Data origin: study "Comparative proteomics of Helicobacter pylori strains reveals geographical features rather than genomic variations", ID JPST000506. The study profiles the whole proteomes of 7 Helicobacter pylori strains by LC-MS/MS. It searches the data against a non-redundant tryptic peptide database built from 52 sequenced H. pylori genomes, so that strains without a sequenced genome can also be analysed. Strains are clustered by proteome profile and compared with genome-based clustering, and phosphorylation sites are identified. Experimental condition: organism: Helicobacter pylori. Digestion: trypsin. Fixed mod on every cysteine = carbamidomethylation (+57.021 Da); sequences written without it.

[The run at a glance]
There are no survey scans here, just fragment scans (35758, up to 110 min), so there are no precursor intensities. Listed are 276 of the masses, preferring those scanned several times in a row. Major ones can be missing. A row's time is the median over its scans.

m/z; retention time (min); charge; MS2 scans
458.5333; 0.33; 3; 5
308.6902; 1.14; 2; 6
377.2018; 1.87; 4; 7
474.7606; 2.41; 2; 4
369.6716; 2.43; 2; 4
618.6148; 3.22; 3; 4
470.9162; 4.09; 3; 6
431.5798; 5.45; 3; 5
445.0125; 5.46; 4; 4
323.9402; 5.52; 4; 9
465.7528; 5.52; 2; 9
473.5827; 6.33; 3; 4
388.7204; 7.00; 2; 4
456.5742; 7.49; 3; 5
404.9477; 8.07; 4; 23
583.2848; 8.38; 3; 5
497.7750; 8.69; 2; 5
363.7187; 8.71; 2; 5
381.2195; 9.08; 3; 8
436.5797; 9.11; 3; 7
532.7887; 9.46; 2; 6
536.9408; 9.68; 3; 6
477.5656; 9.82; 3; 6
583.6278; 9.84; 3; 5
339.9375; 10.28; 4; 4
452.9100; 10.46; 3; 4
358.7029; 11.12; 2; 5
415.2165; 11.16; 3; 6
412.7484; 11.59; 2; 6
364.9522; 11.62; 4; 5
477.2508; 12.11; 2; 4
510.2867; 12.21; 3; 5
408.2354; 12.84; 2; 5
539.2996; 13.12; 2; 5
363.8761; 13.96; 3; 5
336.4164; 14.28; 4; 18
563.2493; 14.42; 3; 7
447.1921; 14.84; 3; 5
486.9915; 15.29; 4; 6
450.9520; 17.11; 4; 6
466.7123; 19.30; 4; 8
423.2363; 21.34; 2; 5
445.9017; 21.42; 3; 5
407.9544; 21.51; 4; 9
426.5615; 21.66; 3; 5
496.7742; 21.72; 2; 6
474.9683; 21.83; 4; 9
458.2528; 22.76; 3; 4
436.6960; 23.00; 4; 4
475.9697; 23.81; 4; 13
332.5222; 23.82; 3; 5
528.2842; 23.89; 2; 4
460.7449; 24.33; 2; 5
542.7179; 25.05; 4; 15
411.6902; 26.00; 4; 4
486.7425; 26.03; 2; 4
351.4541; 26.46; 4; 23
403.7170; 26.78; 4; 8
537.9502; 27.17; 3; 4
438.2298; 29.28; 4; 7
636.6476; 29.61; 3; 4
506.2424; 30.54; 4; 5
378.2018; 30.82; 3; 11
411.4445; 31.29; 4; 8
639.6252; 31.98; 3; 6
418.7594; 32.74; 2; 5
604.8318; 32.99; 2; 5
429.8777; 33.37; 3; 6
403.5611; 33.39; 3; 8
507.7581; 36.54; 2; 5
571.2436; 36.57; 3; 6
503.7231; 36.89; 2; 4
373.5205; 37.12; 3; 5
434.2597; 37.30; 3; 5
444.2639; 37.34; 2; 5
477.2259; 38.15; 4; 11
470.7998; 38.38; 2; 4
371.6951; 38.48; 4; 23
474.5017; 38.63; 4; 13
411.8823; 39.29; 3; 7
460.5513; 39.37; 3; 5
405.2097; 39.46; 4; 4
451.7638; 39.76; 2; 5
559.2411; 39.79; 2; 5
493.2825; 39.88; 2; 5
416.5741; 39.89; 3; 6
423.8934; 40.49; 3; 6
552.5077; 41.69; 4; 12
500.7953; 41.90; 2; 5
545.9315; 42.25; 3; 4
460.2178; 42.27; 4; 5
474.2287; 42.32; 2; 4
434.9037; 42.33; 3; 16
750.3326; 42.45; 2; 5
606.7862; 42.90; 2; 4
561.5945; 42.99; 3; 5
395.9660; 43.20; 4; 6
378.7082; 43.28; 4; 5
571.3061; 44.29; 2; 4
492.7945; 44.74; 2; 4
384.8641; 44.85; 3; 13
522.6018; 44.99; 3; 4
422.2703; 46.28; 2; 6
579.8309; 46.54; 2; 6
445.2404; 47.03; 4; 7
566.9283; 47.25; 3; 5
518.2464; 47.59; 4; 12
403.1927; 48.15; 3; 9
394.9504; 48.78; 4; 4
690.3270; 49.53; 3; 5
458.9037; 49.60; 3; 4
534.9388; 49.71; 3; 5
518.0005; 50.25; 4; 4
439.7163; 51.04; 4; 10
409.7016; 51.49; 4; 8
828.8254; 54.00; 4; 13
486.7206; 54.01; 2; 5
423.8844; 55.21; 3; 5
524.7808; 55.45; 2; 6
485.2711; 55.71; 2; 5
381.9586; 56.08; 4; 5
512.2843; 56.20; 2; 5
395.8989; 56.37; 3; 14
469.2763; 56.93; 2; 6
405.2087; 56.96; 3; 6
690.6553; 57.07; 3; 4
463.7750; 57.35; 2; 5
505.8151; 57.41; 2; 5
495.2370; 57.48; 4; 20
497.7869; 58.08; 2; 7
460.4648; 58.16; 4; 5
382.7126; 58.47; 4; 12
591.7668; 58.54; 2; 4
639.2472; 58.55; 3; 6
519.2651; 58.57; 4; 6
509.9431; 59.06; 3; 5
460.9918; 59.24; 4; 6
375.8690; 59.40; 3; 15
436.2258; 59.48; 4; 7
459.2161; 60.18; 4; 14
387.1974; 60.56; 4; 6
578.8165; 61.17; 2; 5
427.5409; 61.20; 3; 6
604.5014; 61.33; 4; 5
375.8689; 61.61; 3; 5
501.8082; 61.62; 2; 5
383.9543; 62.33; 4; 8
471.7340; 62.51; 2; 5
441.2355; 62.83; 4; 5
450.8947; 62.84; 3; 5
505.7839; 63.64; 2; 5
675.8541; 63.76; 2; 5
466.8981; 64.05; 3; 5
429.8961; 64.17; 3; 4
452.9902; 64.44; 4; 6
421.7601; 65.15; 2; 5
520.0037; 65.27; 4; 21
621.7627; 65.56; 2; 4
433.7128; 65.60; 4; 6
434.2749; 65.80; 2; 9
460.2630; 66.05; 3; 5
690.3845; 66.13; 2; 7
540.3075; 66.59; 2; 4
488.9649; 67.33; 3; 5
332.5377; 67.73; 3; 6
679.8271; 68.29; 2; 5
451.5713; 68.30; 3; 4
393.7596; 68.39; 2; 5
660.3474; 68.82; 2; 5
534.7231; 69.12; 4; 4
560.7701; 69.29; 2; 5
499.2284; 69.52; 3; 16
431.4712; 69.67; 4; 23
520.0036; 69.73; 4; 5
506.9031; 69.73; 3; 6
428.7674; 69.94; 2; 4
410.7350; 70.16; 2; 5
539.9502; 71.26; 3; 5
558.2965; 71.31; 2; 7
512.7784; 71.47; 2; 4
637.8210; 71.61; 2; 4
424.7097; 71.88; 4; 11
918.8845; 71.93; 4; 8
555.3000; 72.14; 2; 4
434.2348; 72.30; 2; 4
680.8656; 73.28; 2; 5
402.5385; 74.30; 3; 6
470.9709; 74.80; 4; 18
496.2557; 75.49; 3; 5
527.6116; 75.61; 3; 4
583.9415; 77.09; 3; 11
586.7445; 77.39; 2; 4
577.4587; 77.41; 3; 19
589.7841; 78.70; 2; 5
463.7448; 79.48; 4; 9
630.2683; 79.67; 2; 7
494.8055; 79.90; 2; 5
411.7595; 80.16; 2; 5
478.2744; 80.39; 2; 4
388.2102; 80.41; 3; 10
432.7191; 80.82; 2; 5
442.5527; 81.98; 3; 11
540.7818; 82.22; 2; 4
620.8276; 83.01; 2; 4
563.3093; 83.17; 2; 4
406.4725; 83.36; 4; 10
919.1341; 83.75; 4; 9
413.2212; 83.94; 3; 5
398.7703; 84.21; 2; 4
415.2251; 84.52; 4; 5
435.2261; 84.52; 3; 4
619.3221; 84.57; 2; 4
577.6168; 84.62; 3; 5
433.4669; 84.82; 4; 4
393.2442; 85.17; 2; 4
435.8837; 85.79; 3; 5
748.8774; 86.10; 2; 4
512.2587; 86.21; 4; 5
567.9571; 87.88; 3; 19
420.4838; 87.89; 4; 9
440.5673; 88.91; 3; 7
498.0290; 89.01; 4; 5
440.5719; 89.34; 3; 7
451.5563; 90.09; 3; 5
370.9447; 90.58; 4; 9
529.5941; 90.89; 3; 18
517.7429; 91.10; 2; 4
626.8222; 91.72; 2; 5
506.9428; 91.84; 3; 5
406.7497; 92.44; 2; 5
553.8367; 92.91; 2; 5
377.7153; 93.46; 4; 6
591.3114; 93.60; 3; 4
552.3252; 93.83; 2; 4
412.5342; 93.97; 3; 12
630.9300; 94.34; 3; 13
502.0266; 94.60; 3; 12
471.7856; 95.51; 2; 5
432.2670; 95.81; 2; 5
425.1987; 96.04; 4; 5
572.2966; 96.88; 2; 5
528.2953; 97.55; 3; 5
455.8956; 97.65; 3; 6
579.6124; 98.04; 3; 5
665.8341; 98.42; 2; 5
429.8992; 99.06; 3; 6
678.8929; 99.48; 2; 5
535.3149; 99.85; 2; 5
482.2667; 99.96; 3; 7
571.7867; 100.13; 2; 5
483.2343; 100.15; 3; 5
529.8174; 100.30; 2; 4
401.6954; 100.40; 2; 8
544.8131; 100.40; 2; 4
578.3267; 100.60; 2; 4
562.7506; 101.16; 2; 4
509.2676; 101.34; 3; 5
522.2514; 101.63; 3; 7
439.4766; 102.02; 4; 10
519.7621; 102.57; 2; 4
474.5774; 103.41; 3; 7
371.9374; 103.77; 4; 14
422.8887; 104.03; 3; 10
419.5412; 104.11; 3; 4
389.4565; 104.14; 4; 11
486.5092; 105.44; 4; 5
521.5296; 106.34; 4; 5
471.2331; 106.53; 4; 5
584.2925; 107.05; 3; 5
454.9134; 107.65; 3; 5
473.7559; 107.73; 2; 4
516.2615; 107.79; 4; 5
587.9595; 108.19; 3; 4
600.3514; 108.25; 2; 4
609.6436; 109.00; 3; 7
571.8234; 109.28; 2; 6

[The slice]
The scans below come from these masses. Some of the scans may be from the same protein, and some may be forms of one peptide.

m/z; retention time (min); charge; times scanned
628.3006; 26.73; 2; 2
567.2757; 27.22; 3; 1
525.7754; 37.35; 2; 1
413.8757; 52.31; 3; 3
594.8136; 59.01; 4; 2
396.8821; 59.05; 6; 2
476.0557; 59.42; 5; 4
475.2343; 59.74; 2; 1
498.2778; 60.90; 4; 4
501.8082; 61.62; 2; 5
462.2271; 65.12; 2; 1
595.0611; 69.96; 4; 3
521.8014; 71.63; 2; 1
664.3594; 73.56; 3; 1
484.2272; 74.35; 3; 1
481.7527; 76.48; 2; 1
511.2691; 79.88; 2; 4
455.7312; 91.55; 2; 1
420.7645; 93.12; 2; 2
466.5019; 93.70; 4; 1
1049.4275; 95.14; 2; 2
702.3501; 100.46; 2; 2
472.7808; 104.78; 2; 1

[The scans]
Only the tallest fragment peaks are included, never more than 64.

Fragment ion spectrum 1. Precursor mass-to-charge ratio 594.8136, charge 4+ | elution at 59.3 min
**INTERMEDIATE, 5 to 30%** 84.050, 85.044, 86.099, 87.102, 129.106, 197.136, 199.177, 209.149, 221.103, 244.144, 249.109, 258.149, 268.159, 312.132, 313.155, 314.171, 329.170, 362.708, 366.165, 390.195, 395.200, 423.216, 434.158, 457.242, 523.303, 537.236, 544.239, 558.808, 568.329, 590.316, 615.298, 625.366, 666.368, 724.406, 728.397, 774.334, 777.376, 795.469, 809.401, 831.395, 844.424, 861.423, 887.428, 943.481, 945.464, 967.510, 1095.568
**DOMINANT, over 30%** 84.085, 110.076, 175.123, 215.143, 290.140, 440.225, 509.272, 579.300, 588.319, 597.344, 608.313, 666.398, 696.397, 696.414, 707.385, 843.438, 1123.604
Fragment ions:
290.140	y2
509.272	y8^2
558.808	y9^2
777.376	y13^2
608.313	y16^3
724.406	b7
362.708	b7^2
1123.604	b11
544.239	y4-17
774.334	y6-17
887.428	y7-17
440.225	b4-17
707.385	b7-17
728.397	b14-17^2
696.414	a7
590.316	precursor-18^4
86.099	immonium L/I
Leading candidate: KGDRPAVVNGEHVIITERDDR (0.90)
Source protein: Fumarate reductase flavoprotein subunit (frdA, Q9ZMP0)

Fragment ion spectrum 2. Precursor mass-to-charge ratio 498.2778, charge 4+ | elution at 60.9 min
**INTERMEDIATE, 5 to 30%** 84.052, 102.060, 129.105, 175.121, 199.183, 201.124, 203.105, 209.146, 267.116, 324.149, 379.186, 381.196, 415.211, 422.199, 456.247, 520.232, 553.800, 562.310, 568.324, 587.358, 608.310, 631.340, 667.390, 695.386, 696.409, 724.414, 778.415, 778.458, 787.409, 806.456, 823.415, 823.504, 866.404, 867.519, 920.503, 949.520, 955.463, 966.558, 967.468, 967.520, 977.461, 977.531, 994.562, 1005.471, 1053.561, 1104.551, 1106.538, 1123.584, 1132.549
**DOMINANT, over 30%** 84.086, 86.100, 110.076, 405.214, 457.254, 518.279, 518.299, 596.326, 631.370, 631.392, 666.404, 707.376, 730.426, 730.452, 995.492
Fragment ions:
175.121	y1
405.214	y3
203.105	y3^2
518.299	y4
631.370	y5
730.452	y6
867.519	y7
1053.561	y9
457.254	b4
724.414	b7
994.562	b10
1123.584	b11
562.310	b11^2
518.279	y9-18^2
608.310	b6-17
707.376	b7-17
806.456	b8-17
920.503	b9-17
977.531	b10-17
1106.538	b11-17
966.558	a10
86.100	immonium L/I
Leading candidate: KGDRPAVVNGEHVIITER (0.99)
Source protein: Fumarate reductase flavoprotein subunit (frdA, Q9ZMP0)

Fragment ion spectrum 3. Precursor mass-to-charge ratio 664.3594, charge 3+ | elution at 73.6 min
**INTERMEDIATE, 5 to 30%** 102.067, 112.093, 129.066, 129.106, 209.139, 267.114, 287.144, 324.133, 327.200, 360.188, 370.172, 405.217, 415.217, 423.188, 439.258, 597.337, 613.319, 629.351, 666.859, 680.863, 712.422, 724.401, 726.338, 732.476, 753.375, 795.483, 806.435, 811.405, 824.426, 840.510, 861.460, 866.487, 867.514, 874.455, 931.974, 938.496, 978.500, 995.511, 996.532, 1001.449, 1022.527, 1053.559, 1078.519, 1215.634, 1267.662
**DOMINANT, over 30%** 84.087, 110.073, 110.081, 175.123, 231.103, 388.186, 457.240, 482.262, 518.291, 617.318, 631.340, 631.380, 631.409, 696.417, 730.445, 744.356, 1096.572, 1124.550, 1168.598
Relative to scan 2, the neutral mass is about 0.97 Da heavier. The peaks in common include that scan's b7, y3, y4, y5, y6, y7 and y9. Moved by the same mass: that scan's b11 to 1124.550.
Fragment ions:
405.217	y3
518.291	y4
631.380	y5
730.445	y6
867.514	y7
996.532	y8
1053.559	y9
1168.598	y10
1267.662	y11
931.974	y17^2
724.401	b7
938.496	b9
995.511	b10
1124.550	b11
680.863	b13^2
388.186	y3-17
712.422	y6-18
978.500	b10-17
1096.572	a11
482.262	internal PAVVN[Deamidated]
110.073	immonium H
Leading candidate: KGDRPAVVN[Deamidated]GEHVIITER (0.99)
Source protein: Fumarate reductase flavoprotein subunit (frdA, Q9ZMP0)

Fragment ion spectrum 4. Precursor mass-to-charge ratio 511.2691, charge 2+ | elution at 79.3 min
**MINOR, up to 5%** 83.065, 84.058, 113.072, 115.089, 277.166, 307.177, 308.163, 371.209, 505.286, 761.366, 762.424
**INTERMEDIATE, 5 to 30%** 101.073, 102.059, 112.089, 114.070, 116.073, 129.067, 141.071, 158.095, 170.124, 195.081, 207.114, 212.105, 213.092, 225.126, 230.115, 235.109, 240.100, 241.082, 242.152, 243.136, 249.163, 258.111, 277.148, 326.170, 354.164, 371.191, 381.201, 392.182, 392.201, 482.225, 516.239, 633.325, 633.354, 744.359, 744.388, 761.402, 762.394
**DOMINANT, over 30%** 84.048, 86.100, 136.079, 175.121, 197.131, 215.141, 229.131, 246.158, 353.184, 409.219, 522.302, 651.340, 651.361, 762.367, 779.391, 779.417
Fragment ions:
175.121	y1
246.158	y2
409.219	y3
522.302	y4
651.340	y5
779.417	y6
243.136	b2
371.191	b3
158.095	y1-17
229.131	y2-17
392.201	y3-17
505.286	y4-17
633.325	y5-18
761.402	y6-18
762.367	y6-17
381.201	y6-18^2
225.126	b2-18
353.184	b3-18
354.164	b3-17
482.225	b4-18
215.141	a2
207.114	internal YA-28
230.115	internal QE-28
235.109	internal YA
240.100	internal QE-18
242.152	internal LQ
258.111	internal QE
112.089	immonium R-17
Leading candidate: ELQELYAR (0.99)
Source protein: Fumarate reductase flavoprotein subunit (frdA, Q9ZMP0)

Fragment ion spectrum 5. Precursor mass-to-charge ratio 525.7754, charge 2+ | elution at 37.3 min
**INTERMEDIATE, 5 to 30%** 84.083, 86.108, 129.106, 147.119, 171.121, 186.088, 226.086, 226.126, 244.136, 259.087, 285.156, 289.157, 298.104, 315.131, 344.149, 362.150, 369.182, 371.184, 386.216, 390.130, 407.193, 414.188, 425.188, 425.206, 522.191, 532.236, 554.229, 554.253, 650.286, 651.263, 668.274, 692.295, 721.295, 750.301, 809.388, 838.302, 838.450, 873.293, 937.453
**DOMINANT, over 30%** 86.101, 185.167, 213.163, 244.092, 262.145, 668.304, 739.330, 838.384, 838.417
Fragment ions:
262.145	y2
425.206	y3
554.253	y4
668.304	y5
739.330	y6
838.384	y7
937.453	y8
213.163	b2
407.193	y3-18
650.286	y5-18
651.263	y5-17
185.167	a2
285.156	internal VAN
315.131	internal ANE
Leading candidate: IVVANEYDK (0.99)
Source protein: Cytosine-specific methyltransferase (BIZ48_03590, A0A1Q9J9J9)

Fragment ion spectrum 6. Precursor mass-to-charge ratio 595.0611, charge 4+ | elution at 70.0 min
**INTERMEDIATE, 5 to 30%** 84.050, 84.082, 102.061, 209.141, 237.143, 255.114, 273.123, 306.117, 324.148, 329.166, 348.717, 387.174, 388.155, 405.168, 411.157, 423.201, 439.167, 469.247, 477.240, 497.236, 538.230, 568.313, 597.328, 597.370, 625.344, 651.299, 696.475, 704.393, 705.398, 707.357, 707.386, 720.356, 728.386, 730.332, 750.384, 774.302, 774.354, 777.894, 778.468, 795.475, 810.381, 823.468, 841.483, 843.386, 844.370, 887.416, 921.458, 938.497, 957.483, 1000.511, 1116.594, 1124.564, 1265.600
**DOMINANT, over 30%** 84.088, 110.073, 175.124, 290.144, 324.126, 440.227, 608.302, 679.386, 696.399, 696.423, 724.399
Relative to scan 3, the neutral mass is about 386.16 Da heavier. Recurring here: that scan's b7, b9 and b11. Shifted by that mass: scan 3's y6 to 1116.594 (y9 here).
Fragment ions:
290.144	y2
405.168	y3
1116.594	y9
720.356	y12^2
777.894	y13^2
750.384	y20^3
625.344	b6
724.399	b7
823.468	b8
938.497	b9
1124.564	b11
273.123	y2-17
387.174	y6-18^2
887.416	y7-17
1000.511	y8-17
440.227	b4-17
608.302	b6-17
707.386	b7-17
921.458	b9-17
728.386	b14-18^2
795.475	a8
306.117	internal GEH-18
324.126	internal GEH
110.073	immonium H
Leading candidate: KGDRPAVVN[Deamidated]GEHVIITERDDR (0.85)
Source protein: Fumarate reductase flavoprotein subunit (frdA, Q9ZMP0)

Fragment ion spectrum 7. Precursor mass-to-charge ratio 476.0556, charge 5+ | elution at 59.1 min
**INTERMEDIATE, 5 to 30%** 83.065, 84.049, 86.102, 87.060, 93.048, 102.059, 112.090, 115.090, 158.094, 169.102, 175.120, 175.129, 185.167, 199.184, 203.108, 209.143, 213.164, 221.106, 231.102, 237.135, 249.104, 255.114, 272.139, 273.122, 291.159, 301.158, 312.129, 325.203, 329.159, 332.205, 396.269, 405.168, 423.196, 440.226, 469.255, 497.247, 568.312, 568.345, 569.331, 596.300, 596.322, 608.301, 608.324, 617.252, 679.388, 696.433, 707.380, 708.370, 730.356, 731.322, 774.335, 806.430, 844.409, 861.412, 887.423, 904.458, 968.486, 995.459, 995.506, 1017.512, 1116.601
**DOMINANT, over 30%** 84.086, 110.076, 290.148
Against scan 6, this peptide measures about 0.97 Da lighter. The peaks in common include that scan's y2, y3 and y9.
Fragment ions:
175.120	y1
290.148	y2
405.168	y3
904.458	y7
1017.512	y8
1116.601	y9
608.324	y16^3
469.255	b9^2
158.094	y1-17
272.139	y2-18
273.122	y2-17
774.335	y6-17
887.423	y7-17
440.226	b4-17
707.380	b7-17
329.159	internal GDR
Leading candidate: KGDRPAVVNGEHVIITERDDR (0.90)
Source protein: Fumarate reductase flavoprotein subunit (frdA, Q9ZMP0)

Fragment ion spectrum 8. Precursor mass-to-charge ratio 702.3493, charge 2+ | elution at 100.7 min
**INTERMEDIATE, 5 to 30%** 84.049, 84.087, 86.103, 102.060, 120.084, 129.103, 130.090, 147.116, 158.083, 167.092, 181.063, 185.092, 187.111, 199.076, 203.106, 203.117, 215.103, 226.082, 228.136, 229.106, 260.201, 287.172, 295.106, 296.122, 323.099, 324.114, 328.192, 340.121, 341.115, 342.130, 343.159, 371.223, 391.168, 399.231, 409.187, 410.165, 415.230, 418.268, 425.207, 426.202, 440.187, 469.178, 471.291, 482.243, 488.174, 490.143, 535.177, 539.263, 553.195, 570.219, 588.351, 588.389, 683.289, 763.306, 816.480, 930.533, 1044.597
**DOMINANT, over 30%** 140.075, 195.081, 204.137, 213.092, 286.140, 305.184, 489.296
Fragment ions:
147.116	y1
204.137	y2
305.184	y3
418.268	y4
489.296	y5
816.480	y8
930.533	y9
129.103	y1-18
187.111	y2-17
287.172	y3-18
471.291	y5-18
213.092	b2-18
342.130	b3-18
570.219	b5-18
683.289	b6-18
203.106	a2
286.140	internal DVA
Leading candidate: ETENNLDVAITGK (0.99)
Source protein: Flagellar basal-body rod protein FlgG (flgG, A0A3G5AM91)

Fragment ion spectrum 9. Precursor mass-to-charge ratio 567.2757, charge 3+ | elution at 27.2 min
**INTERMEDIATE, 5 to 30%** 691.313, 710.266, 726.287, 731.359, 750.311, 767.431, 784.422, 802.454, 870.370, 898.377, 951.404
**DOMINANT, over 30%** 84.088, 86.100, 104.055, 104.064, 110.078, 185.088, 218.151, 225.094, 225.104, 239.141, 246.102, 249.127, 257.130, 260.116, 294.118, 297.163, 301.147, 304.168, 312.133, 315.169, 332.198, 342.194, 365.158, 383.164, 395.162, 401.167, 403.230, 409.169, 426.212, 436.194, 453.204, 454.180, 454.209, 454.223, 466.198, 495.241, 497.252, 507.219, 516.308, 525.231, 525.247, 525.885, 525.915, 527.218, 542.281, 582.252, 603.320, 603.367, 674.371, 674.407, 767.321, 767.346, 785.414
Fragment ions:
218.151	y2
332.198	y3
403.230	y4
516.308	y5
674.371	y7
802.454	y8
225.094	b2
312.133	b3
383.164	b4
454.209	b5
525.247	b6
767.346	b9
898.377	b10
315.169	y3-17
784.422	y8-18
785.414	y8-17
294.118	b3-18
365.158	b4-18
436.194	b5-18
750.311	b9-17
426.212	a5
497.252	a6
104.055	immonium M
Leading candidate: SHSAAAQGGMQASLANAK (0.99)
Source protein: Fumarate reductase flavoprotein subunit (frdA, Q9ZMP0)

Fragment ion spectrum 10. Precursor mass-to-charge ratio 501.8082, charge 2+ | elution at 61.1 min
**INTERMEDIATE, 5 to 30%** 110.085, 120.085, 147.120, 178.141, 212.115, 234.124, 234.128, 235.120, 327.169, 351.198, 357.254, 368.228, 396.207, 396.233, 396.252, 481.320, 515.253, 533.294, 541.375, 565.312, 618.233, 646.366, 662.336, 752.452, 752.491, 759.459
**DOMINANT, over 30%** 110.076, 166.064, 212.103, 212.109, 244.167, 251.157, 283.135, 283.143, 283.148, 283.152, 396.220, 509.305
Fragment ions:
244.167	y2
357.254	y3
541.375	y5
533.294	b5
646.366	b6
759.459	b7
368.228	y7-17^2
Leading candidate: IHPNALIPK (0.90)
Source protein: Deoxyuridine 5'-triphosphate nucleotidohydrolase (dut, O25536)

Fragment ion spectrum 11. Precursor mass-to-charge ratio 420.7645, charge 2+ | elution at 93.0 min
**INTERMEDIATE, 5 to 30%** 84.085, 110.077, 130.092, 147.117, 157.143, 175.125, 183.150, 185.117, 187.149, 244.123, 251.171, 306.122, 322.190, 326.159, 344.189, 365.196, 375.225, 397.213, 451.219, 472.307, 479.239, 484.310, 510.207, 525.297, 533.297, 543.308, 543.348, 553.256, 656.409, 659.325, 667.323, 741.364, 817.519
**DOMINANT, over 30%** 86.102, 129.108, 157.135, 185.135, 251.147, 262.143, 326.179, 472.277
Fragment ions:
262.143	y2
375.225	y3
472.277	y4
543.308	y5
656.409	y6
525.297	y5-18
157.135	a2
397.213	internal APLD
Leading candidate: ALIAPLDK (0.99)
Source protein: Flagellar hook-associated protein 2 (fliD, P96786)

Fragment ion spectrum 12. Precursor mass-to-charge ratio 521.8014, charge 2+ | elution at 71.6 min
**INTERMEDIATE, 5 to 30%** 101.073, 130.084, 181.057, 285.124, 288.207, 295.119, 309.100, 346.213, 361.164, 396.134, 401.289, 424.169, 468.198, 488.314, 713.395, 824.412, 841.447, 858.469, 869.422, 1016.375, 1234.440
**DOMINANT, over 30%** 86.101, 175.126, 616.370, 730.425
Fragment ions:
288.207	y2
401.289	y3
488.314	y4
616.370	y6
730.425	y7
858.469	y8
713.395	y7-17
841.447	y8-17
Leading candidate: ALQNGASILR (0.99)
Source protein: dihydropteroate synthase (folP, A0AAE7P5U1)

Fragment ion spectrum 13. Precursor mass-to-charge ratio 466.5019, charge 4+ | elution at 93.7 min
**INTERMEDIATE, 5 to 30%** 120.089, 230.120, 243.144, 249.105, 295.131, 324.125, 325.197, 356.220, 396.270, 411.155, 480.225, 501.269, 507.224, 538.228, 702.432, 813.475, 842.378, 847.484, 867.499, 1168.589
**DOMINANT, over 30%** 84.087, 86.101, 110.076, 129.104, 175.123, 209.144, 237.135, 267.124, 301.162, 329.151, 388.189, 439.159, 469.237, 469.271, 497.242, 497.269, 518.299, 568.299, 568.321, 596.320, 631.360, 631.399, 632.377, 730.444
Relative to scan 3, the neutral mass is about 128.08 Da lighter. Recurring here: scan 3's y4, y6, y7 and y10. Shifted by that mass: scan 3's b7 to 596.320 (b6 here).
Fragment ions:
518.299	y4
730.444	y6
867.499	y7
1168.589	y10
329.151	b3
497.242	b5
596.320	b6
388.189	y3-17
501.269	y4-17
480.225	b5-17
301.162	a3
568.321	a6
325.197	internal RPA
Leading candidate: GDRPAVVN[Deamidated]GEHVIITER (0.55); alternatively GDRPAVVNGEHVIITER as its M+1 isotope (0.35)
Source protein: Fumarate reductase flavoprotein subunit (frdA, Q9ZMP0)

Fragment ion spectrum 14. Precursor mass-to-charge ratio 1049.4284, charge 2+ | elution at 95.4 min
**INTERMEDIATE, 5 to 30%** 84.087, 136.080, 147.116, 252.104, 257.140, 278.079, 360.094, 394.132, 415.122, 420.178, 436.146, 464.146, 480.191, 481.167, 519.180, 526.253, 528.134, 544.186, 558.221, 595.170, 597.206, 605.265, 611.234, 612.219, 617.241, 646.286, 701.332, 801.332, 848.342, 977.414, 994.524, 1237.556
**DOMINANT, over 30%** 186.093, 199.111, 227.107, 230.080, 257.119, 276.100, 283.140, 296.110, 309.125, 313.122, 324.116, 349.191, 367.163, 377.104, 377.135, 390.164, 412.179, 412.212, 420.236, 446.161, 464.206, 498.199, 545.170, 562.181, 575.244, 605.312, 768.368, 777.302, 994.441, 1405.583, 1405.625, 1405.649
Fragment ions:
147.116	y1
349.191	y3
420.236	y4
605.312	y6
768.368	y7
1237.556	y11
1405.649	y13
230.080	b2
646.286	y12-17^2
360.094	b3-17
498.199	b5-64
544.186	b5-18
545.170	b5-17
Leading candidate: DNM[Oxidation]QGMPANEPEYGQAMAK (0.85)
Source protein: a variant or close relative of Fumarate reductase flavoprotein subunit (frdA, Q9ZMP0)

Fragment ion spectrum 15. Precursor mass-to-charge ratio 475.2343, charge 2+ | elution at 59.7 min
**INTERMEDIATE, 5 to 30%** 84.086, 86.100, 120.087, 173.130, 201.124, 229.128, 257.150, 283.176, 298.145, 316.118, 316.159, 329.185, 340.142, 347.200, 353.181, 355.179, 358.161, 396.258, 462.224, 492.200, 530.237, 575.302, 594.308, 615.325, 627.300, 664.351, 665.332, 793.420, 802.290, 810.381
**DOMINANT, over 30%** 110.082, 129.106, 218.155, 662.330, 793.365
Fragment ions:
462.224	y4
575.302	y5
662.330	y6
793.365	y7
201.124	y2-17
329.185	y3-18
358.161	internal LDE
Leading candidate: GVMSLDEAK (0.99)
Source protein: Flagellar hook-associated protein 2 (fliD, P96786)

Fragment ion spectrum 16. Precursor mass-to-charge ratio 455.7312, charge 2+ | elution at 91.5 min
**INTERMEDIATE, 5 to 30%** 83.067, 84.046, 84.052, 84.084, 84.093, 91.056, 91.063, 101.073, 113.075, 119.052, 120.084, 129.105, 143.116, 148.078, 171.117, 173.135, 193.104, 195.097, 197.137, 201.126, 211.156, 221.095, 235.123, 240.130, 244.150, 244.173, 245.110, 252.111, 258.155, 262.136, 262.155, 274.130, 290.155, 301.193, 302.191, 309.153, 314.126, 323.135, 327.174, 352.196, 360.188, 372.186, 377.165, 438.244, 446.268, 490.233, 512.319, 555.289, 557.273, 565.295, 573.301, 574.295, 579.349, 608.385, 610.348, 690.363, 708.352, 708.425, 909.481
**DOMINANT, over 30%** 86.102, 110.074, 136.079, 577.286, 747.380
Fragment ions:
262.136	y2
377.165	y3
577.286	y5
690.363	y6
747.380	y7
221.095	b2
245.110	y2-17
Leading candidate: YGLSLDDK (0.90)
Source protein: Flagellar hook-associated protein 2 (fliD, P96786)

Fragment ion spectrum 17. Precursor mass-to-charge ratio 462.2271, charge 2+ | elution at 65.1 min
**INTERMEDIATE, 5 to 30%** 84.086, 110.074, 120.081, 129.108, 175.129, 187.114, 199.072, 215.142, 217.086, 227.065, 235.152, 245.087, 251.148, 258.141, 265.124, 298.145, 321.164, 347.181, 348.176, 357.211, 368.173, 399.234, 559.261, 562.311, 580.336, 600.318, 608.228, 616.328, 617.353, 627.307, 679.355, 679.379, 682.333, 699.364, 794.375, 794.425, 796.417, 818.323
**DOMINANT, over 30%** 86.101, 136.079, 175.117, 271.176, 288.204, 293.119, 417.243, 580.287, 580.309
Fragment ions:
175.117	y1
288.204	y2
417.243	y3
580.309	y4
679.379	y5
271.176	y2-17
399.234	y3-18
227.065	b2-18
217.086	a2
Leading candidate: EDVYEIR (0.99)
Source protein: Fumarate reductase flavoprotein subunit (frdA, Q9ZMP0)

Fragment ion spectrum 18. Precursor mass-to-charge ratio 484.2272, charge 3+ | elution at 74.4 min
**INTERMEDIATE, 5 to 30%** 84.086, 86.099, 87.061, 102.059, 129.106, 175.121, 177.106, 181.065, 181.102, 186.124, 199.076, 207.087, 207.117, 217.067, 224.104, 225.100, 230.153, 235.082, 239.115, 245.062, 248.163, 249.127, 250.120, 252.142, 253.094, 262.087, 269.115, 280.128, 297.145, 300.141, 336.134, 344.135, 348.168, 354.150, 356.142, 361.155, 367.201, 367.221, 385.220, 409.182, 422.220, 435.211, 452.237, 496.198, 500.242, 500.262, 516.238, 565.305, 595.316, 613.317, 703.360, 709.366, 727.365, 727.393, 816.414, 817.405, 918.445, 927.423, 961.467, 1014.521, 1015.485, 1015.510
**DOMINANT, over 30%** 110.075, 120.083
Fragment ions:
248.163	y2
385.220	y3
500.242	y4
727.365	y6
961.467	y8
262.087	b2
361.155	b3
230.153	y2-18
595.316	y5-18
709.366	y6-18
245.062	b2-17
86.099	immonium L/I
120.083	immonium F
Leading candidate: M[Oxidation]NVESFNLDHTK (0.99)
Source protein: S-ribosylhomocysteine lyase (luxS, O24931)

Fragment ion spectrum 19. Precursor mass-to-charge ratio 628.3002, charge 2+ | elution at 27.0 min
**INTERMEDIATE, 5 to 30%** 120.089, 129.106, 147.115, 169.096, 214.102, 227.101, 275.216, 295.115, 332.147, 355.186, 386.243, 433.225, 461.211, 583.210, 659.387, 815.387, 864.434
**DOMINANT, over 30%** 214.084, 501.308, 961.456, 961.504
Fragment ions:
147.115	y1
501.308	y4
864.434	y7
961.504	y8
295.115	b2
386.243	y3-18
Leading candidate: FM[Oxidation]PAYEPEKK (0.90)
Source protein: Fumarate reductase flavoprotein subunit (frdA, Q9ZMP0)

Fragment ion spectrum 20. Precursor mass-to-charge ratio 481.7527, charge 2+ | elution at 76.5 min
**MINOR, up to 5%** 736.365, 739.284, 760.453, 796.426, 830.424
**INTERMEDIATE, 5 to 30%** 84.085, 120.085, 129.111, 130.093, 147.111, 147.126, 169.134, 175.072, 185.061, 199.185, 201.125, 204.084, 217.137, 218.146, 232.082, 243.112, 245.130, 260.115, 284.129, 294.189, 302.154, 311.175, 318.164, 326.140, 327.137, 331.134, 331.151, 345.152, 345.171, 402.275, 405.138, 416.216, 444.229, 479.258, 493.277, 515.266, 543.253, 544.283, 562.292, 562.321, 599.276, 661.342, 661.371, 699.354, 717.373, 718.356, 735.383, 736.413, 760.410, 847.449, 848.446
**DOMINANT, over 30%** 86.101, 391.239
Fragment ions:
147.111	y1
218.146	y2
402.275	y4
562.292	y5
661.371	y6
760.453	y7
201.125	y2-17
284.129	b3-18
175.072	a2
Leading candidate: DSVVCALAK (0.99)
Source protein: Cytosine-specific methyltransferase (BIZ48_03590, A0A1Q9J9J9)

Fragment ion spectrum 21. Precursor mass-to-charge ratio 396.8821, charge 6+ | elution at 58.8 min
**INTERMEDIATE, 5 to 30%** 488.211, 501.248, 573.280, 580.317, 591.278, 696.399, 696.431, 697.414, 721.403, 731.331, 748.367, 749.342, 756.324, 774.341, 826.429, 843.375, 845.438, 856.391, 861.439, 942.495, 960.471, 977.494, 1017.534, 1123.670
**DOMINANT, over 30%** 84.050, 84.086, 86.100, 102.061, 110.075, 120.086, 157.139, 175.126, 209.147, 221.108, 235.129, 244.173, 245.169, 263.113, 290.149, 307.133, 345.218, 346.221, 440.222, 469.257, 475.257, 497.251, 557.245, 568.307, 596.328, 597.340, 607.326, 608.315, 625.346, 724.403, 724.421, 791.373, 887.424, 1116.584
The same neutral mass as scan 7, at another charge and at about the same time. The peaks in common include scan 7's b9^2, y2, y8, y9 and y16^3.
Fragment ions:
290.149	y2
791.373	y6
1017.534	y8
1116.584	y9
608.315	y16^3
625.346	b6
724.403	b7
469.257	b9^2
774.341	y6-17
887.424	y7-17
440.222	b4-17
607.326	b6-18
Leading candidate: KGDRPAVVNGEHVIITERDDR (0.90)
Source protein: Fumarate reductase flavoprotein subunit (frdA, Q9ZMP0)

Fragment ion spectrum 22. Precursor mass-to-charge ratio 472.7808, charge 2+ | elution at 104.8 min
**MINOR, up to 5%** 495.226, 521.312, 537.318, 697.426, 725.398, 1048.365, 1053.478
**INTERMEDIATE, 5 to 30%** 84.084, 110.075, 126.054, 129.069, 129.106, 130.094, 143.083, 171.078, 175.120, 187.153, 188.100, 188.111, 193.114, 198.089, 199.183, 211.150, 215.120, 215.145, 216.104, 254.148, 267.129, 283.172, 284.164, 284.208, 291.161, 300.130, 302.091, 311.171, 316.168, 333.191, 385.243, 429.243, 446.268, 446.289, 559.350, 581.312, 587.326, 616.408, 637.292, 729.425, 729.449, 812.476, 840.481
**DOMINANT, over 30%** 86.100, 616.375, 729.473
Fragment ions:
175.120	y1
333.191	y3
446.268	y4
559.350	y5
616.375	y6
729.473	y7
316.168	y3-17
429.243	y4-17
198.089	b2-18
311.171	b3-18
188.100	a2
385.243	internal TIGL
Leading candidate: NTIGLITGR (0.99)
Source protein: dihydropteroate synthase (folP, A0AAE7P5U1)

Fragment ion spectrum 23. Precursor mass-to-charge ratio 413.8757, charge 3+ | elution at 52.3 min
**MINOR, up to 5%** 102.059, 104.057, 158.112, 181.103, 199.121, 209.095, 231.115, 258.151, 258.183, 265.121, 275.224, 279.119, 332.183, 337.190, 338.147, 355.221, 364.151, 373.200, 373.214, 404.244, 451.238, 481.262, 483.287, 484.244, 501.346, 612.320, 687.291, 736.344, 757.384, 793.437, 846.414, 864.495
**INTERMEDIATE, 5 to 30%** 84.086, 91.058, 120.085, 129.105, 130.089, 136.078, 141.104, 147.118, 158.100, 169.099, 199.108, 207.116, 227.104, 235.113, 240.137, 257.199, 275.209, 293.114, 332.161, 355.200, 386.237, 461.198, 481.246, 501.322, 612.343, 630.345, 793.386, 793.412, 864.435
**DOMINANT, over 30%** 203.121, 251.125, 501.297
Fragment ions:
275.209	y2
404.244	y3
501.297	y4
630.345	y5
793.412	y6
864.435	y7
481.246	y8^2
279.119	b2
258.183	y2-17
386.237	y3-18
483.287	y4-18
612.343	y5-18
846.414	y7-18
251.125	a2
332.161	internal PAY
364.151	internal AYE
461.198	internal PAYE
687.291	internal PAYEPE
136.078	immonium Y
Leading candidate: FMPAYEPEKK (0.99)
Source protein: Fumarate reductase flavoprotein subunit (frdA, Q9ZMP0)

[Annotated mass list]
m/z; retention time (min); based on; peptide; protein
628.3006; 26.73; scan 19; FM[Oxidation]PAYEPEKK; frdA
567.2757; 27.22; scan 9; SHSAAAQGGMQASLANAK; frdA
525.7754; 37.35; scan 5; IVVANEYDK; Cytosine-specific methyltransferase (A0A1Q9J9J9)
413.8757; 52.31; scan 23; FMPAYEPEKK; frdA
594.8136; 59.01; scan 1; KGDRPAVVNGEHVIITERDDR; frdA
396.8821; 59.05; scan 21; KGDRPAVVNGEHVIITERDDR; frdA
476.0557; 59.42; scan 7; KGDRPAVVNGEHVIITERDDR; frdA
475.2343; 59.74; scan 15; GVMSLDEAK; fliD
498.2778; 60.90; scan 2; KGDRPAVVNGEHVIITER; frdA
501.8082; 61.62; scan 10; IHPNALIPK; dut
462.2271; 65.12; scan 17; EDVYEIR; frdA
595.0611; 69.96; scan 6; KGDRPAVVN[Deamidated]GEHVIITERDDR; frdA
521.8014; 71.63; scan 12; ALQNGASILR; folP
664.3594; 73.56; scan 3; KGDRPAVVN[Deamidated]GEHVIITER; frdA
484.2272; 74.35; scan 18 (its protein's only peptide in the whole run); M[Oxidation]NVESFNLDHTK; luxS (rests on one peptide)
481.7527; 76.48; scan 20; DSVVCALAK; Cytosine-specific methyltransferase (A0A1Q9J9J9)
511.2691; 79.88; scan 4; ELQELYAR; frdA
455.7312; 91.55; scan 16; YGLSLDDK; fliD
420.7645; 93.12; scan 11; ALIAPLDK; fliD
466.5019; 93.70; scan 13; GDRPAVVN[Deamidated]GEHVIITER (uncertain); frdA
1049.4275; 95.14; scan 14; DNM[Oxidation]QGMPANEPEYGQAMAK; a variant or close relative of frdA
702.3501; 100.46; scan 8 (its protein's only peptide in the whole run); ETENNLDVAITGK; flgG (rests on one peptide)
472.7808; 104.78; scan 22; NTIGLITGR; folP

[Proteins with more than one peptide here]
- Scans 1, 2, 3, 4, 6, 7, 9, 13, 14, 17, 19, 21 and 23: 8 peptides of Fumarate reductase flavoprotein subunit (frdA, Q9ZMP0) or of its close relatives.
- Scans 5 and 20: 2 peptides of Cytosine-specific methyltransferase (BIZ48_03590, A0A1Q9J9J9). These scans cover residues 24-32 and 194-202 of its 327 residues.
- Scans 11, 15 and 16: 3 peptides of Flagellar hook-associated protein 2 (fliD, P96786). These scans cover residues 31-38 and 551-567 of its 685 residues.
- Scans 12 and 22: 2 peptides of dihydropteroate synthase (folP, A0AAE7P5U1). These scans cover residues 326-334 and 350-359 of its 380 residues.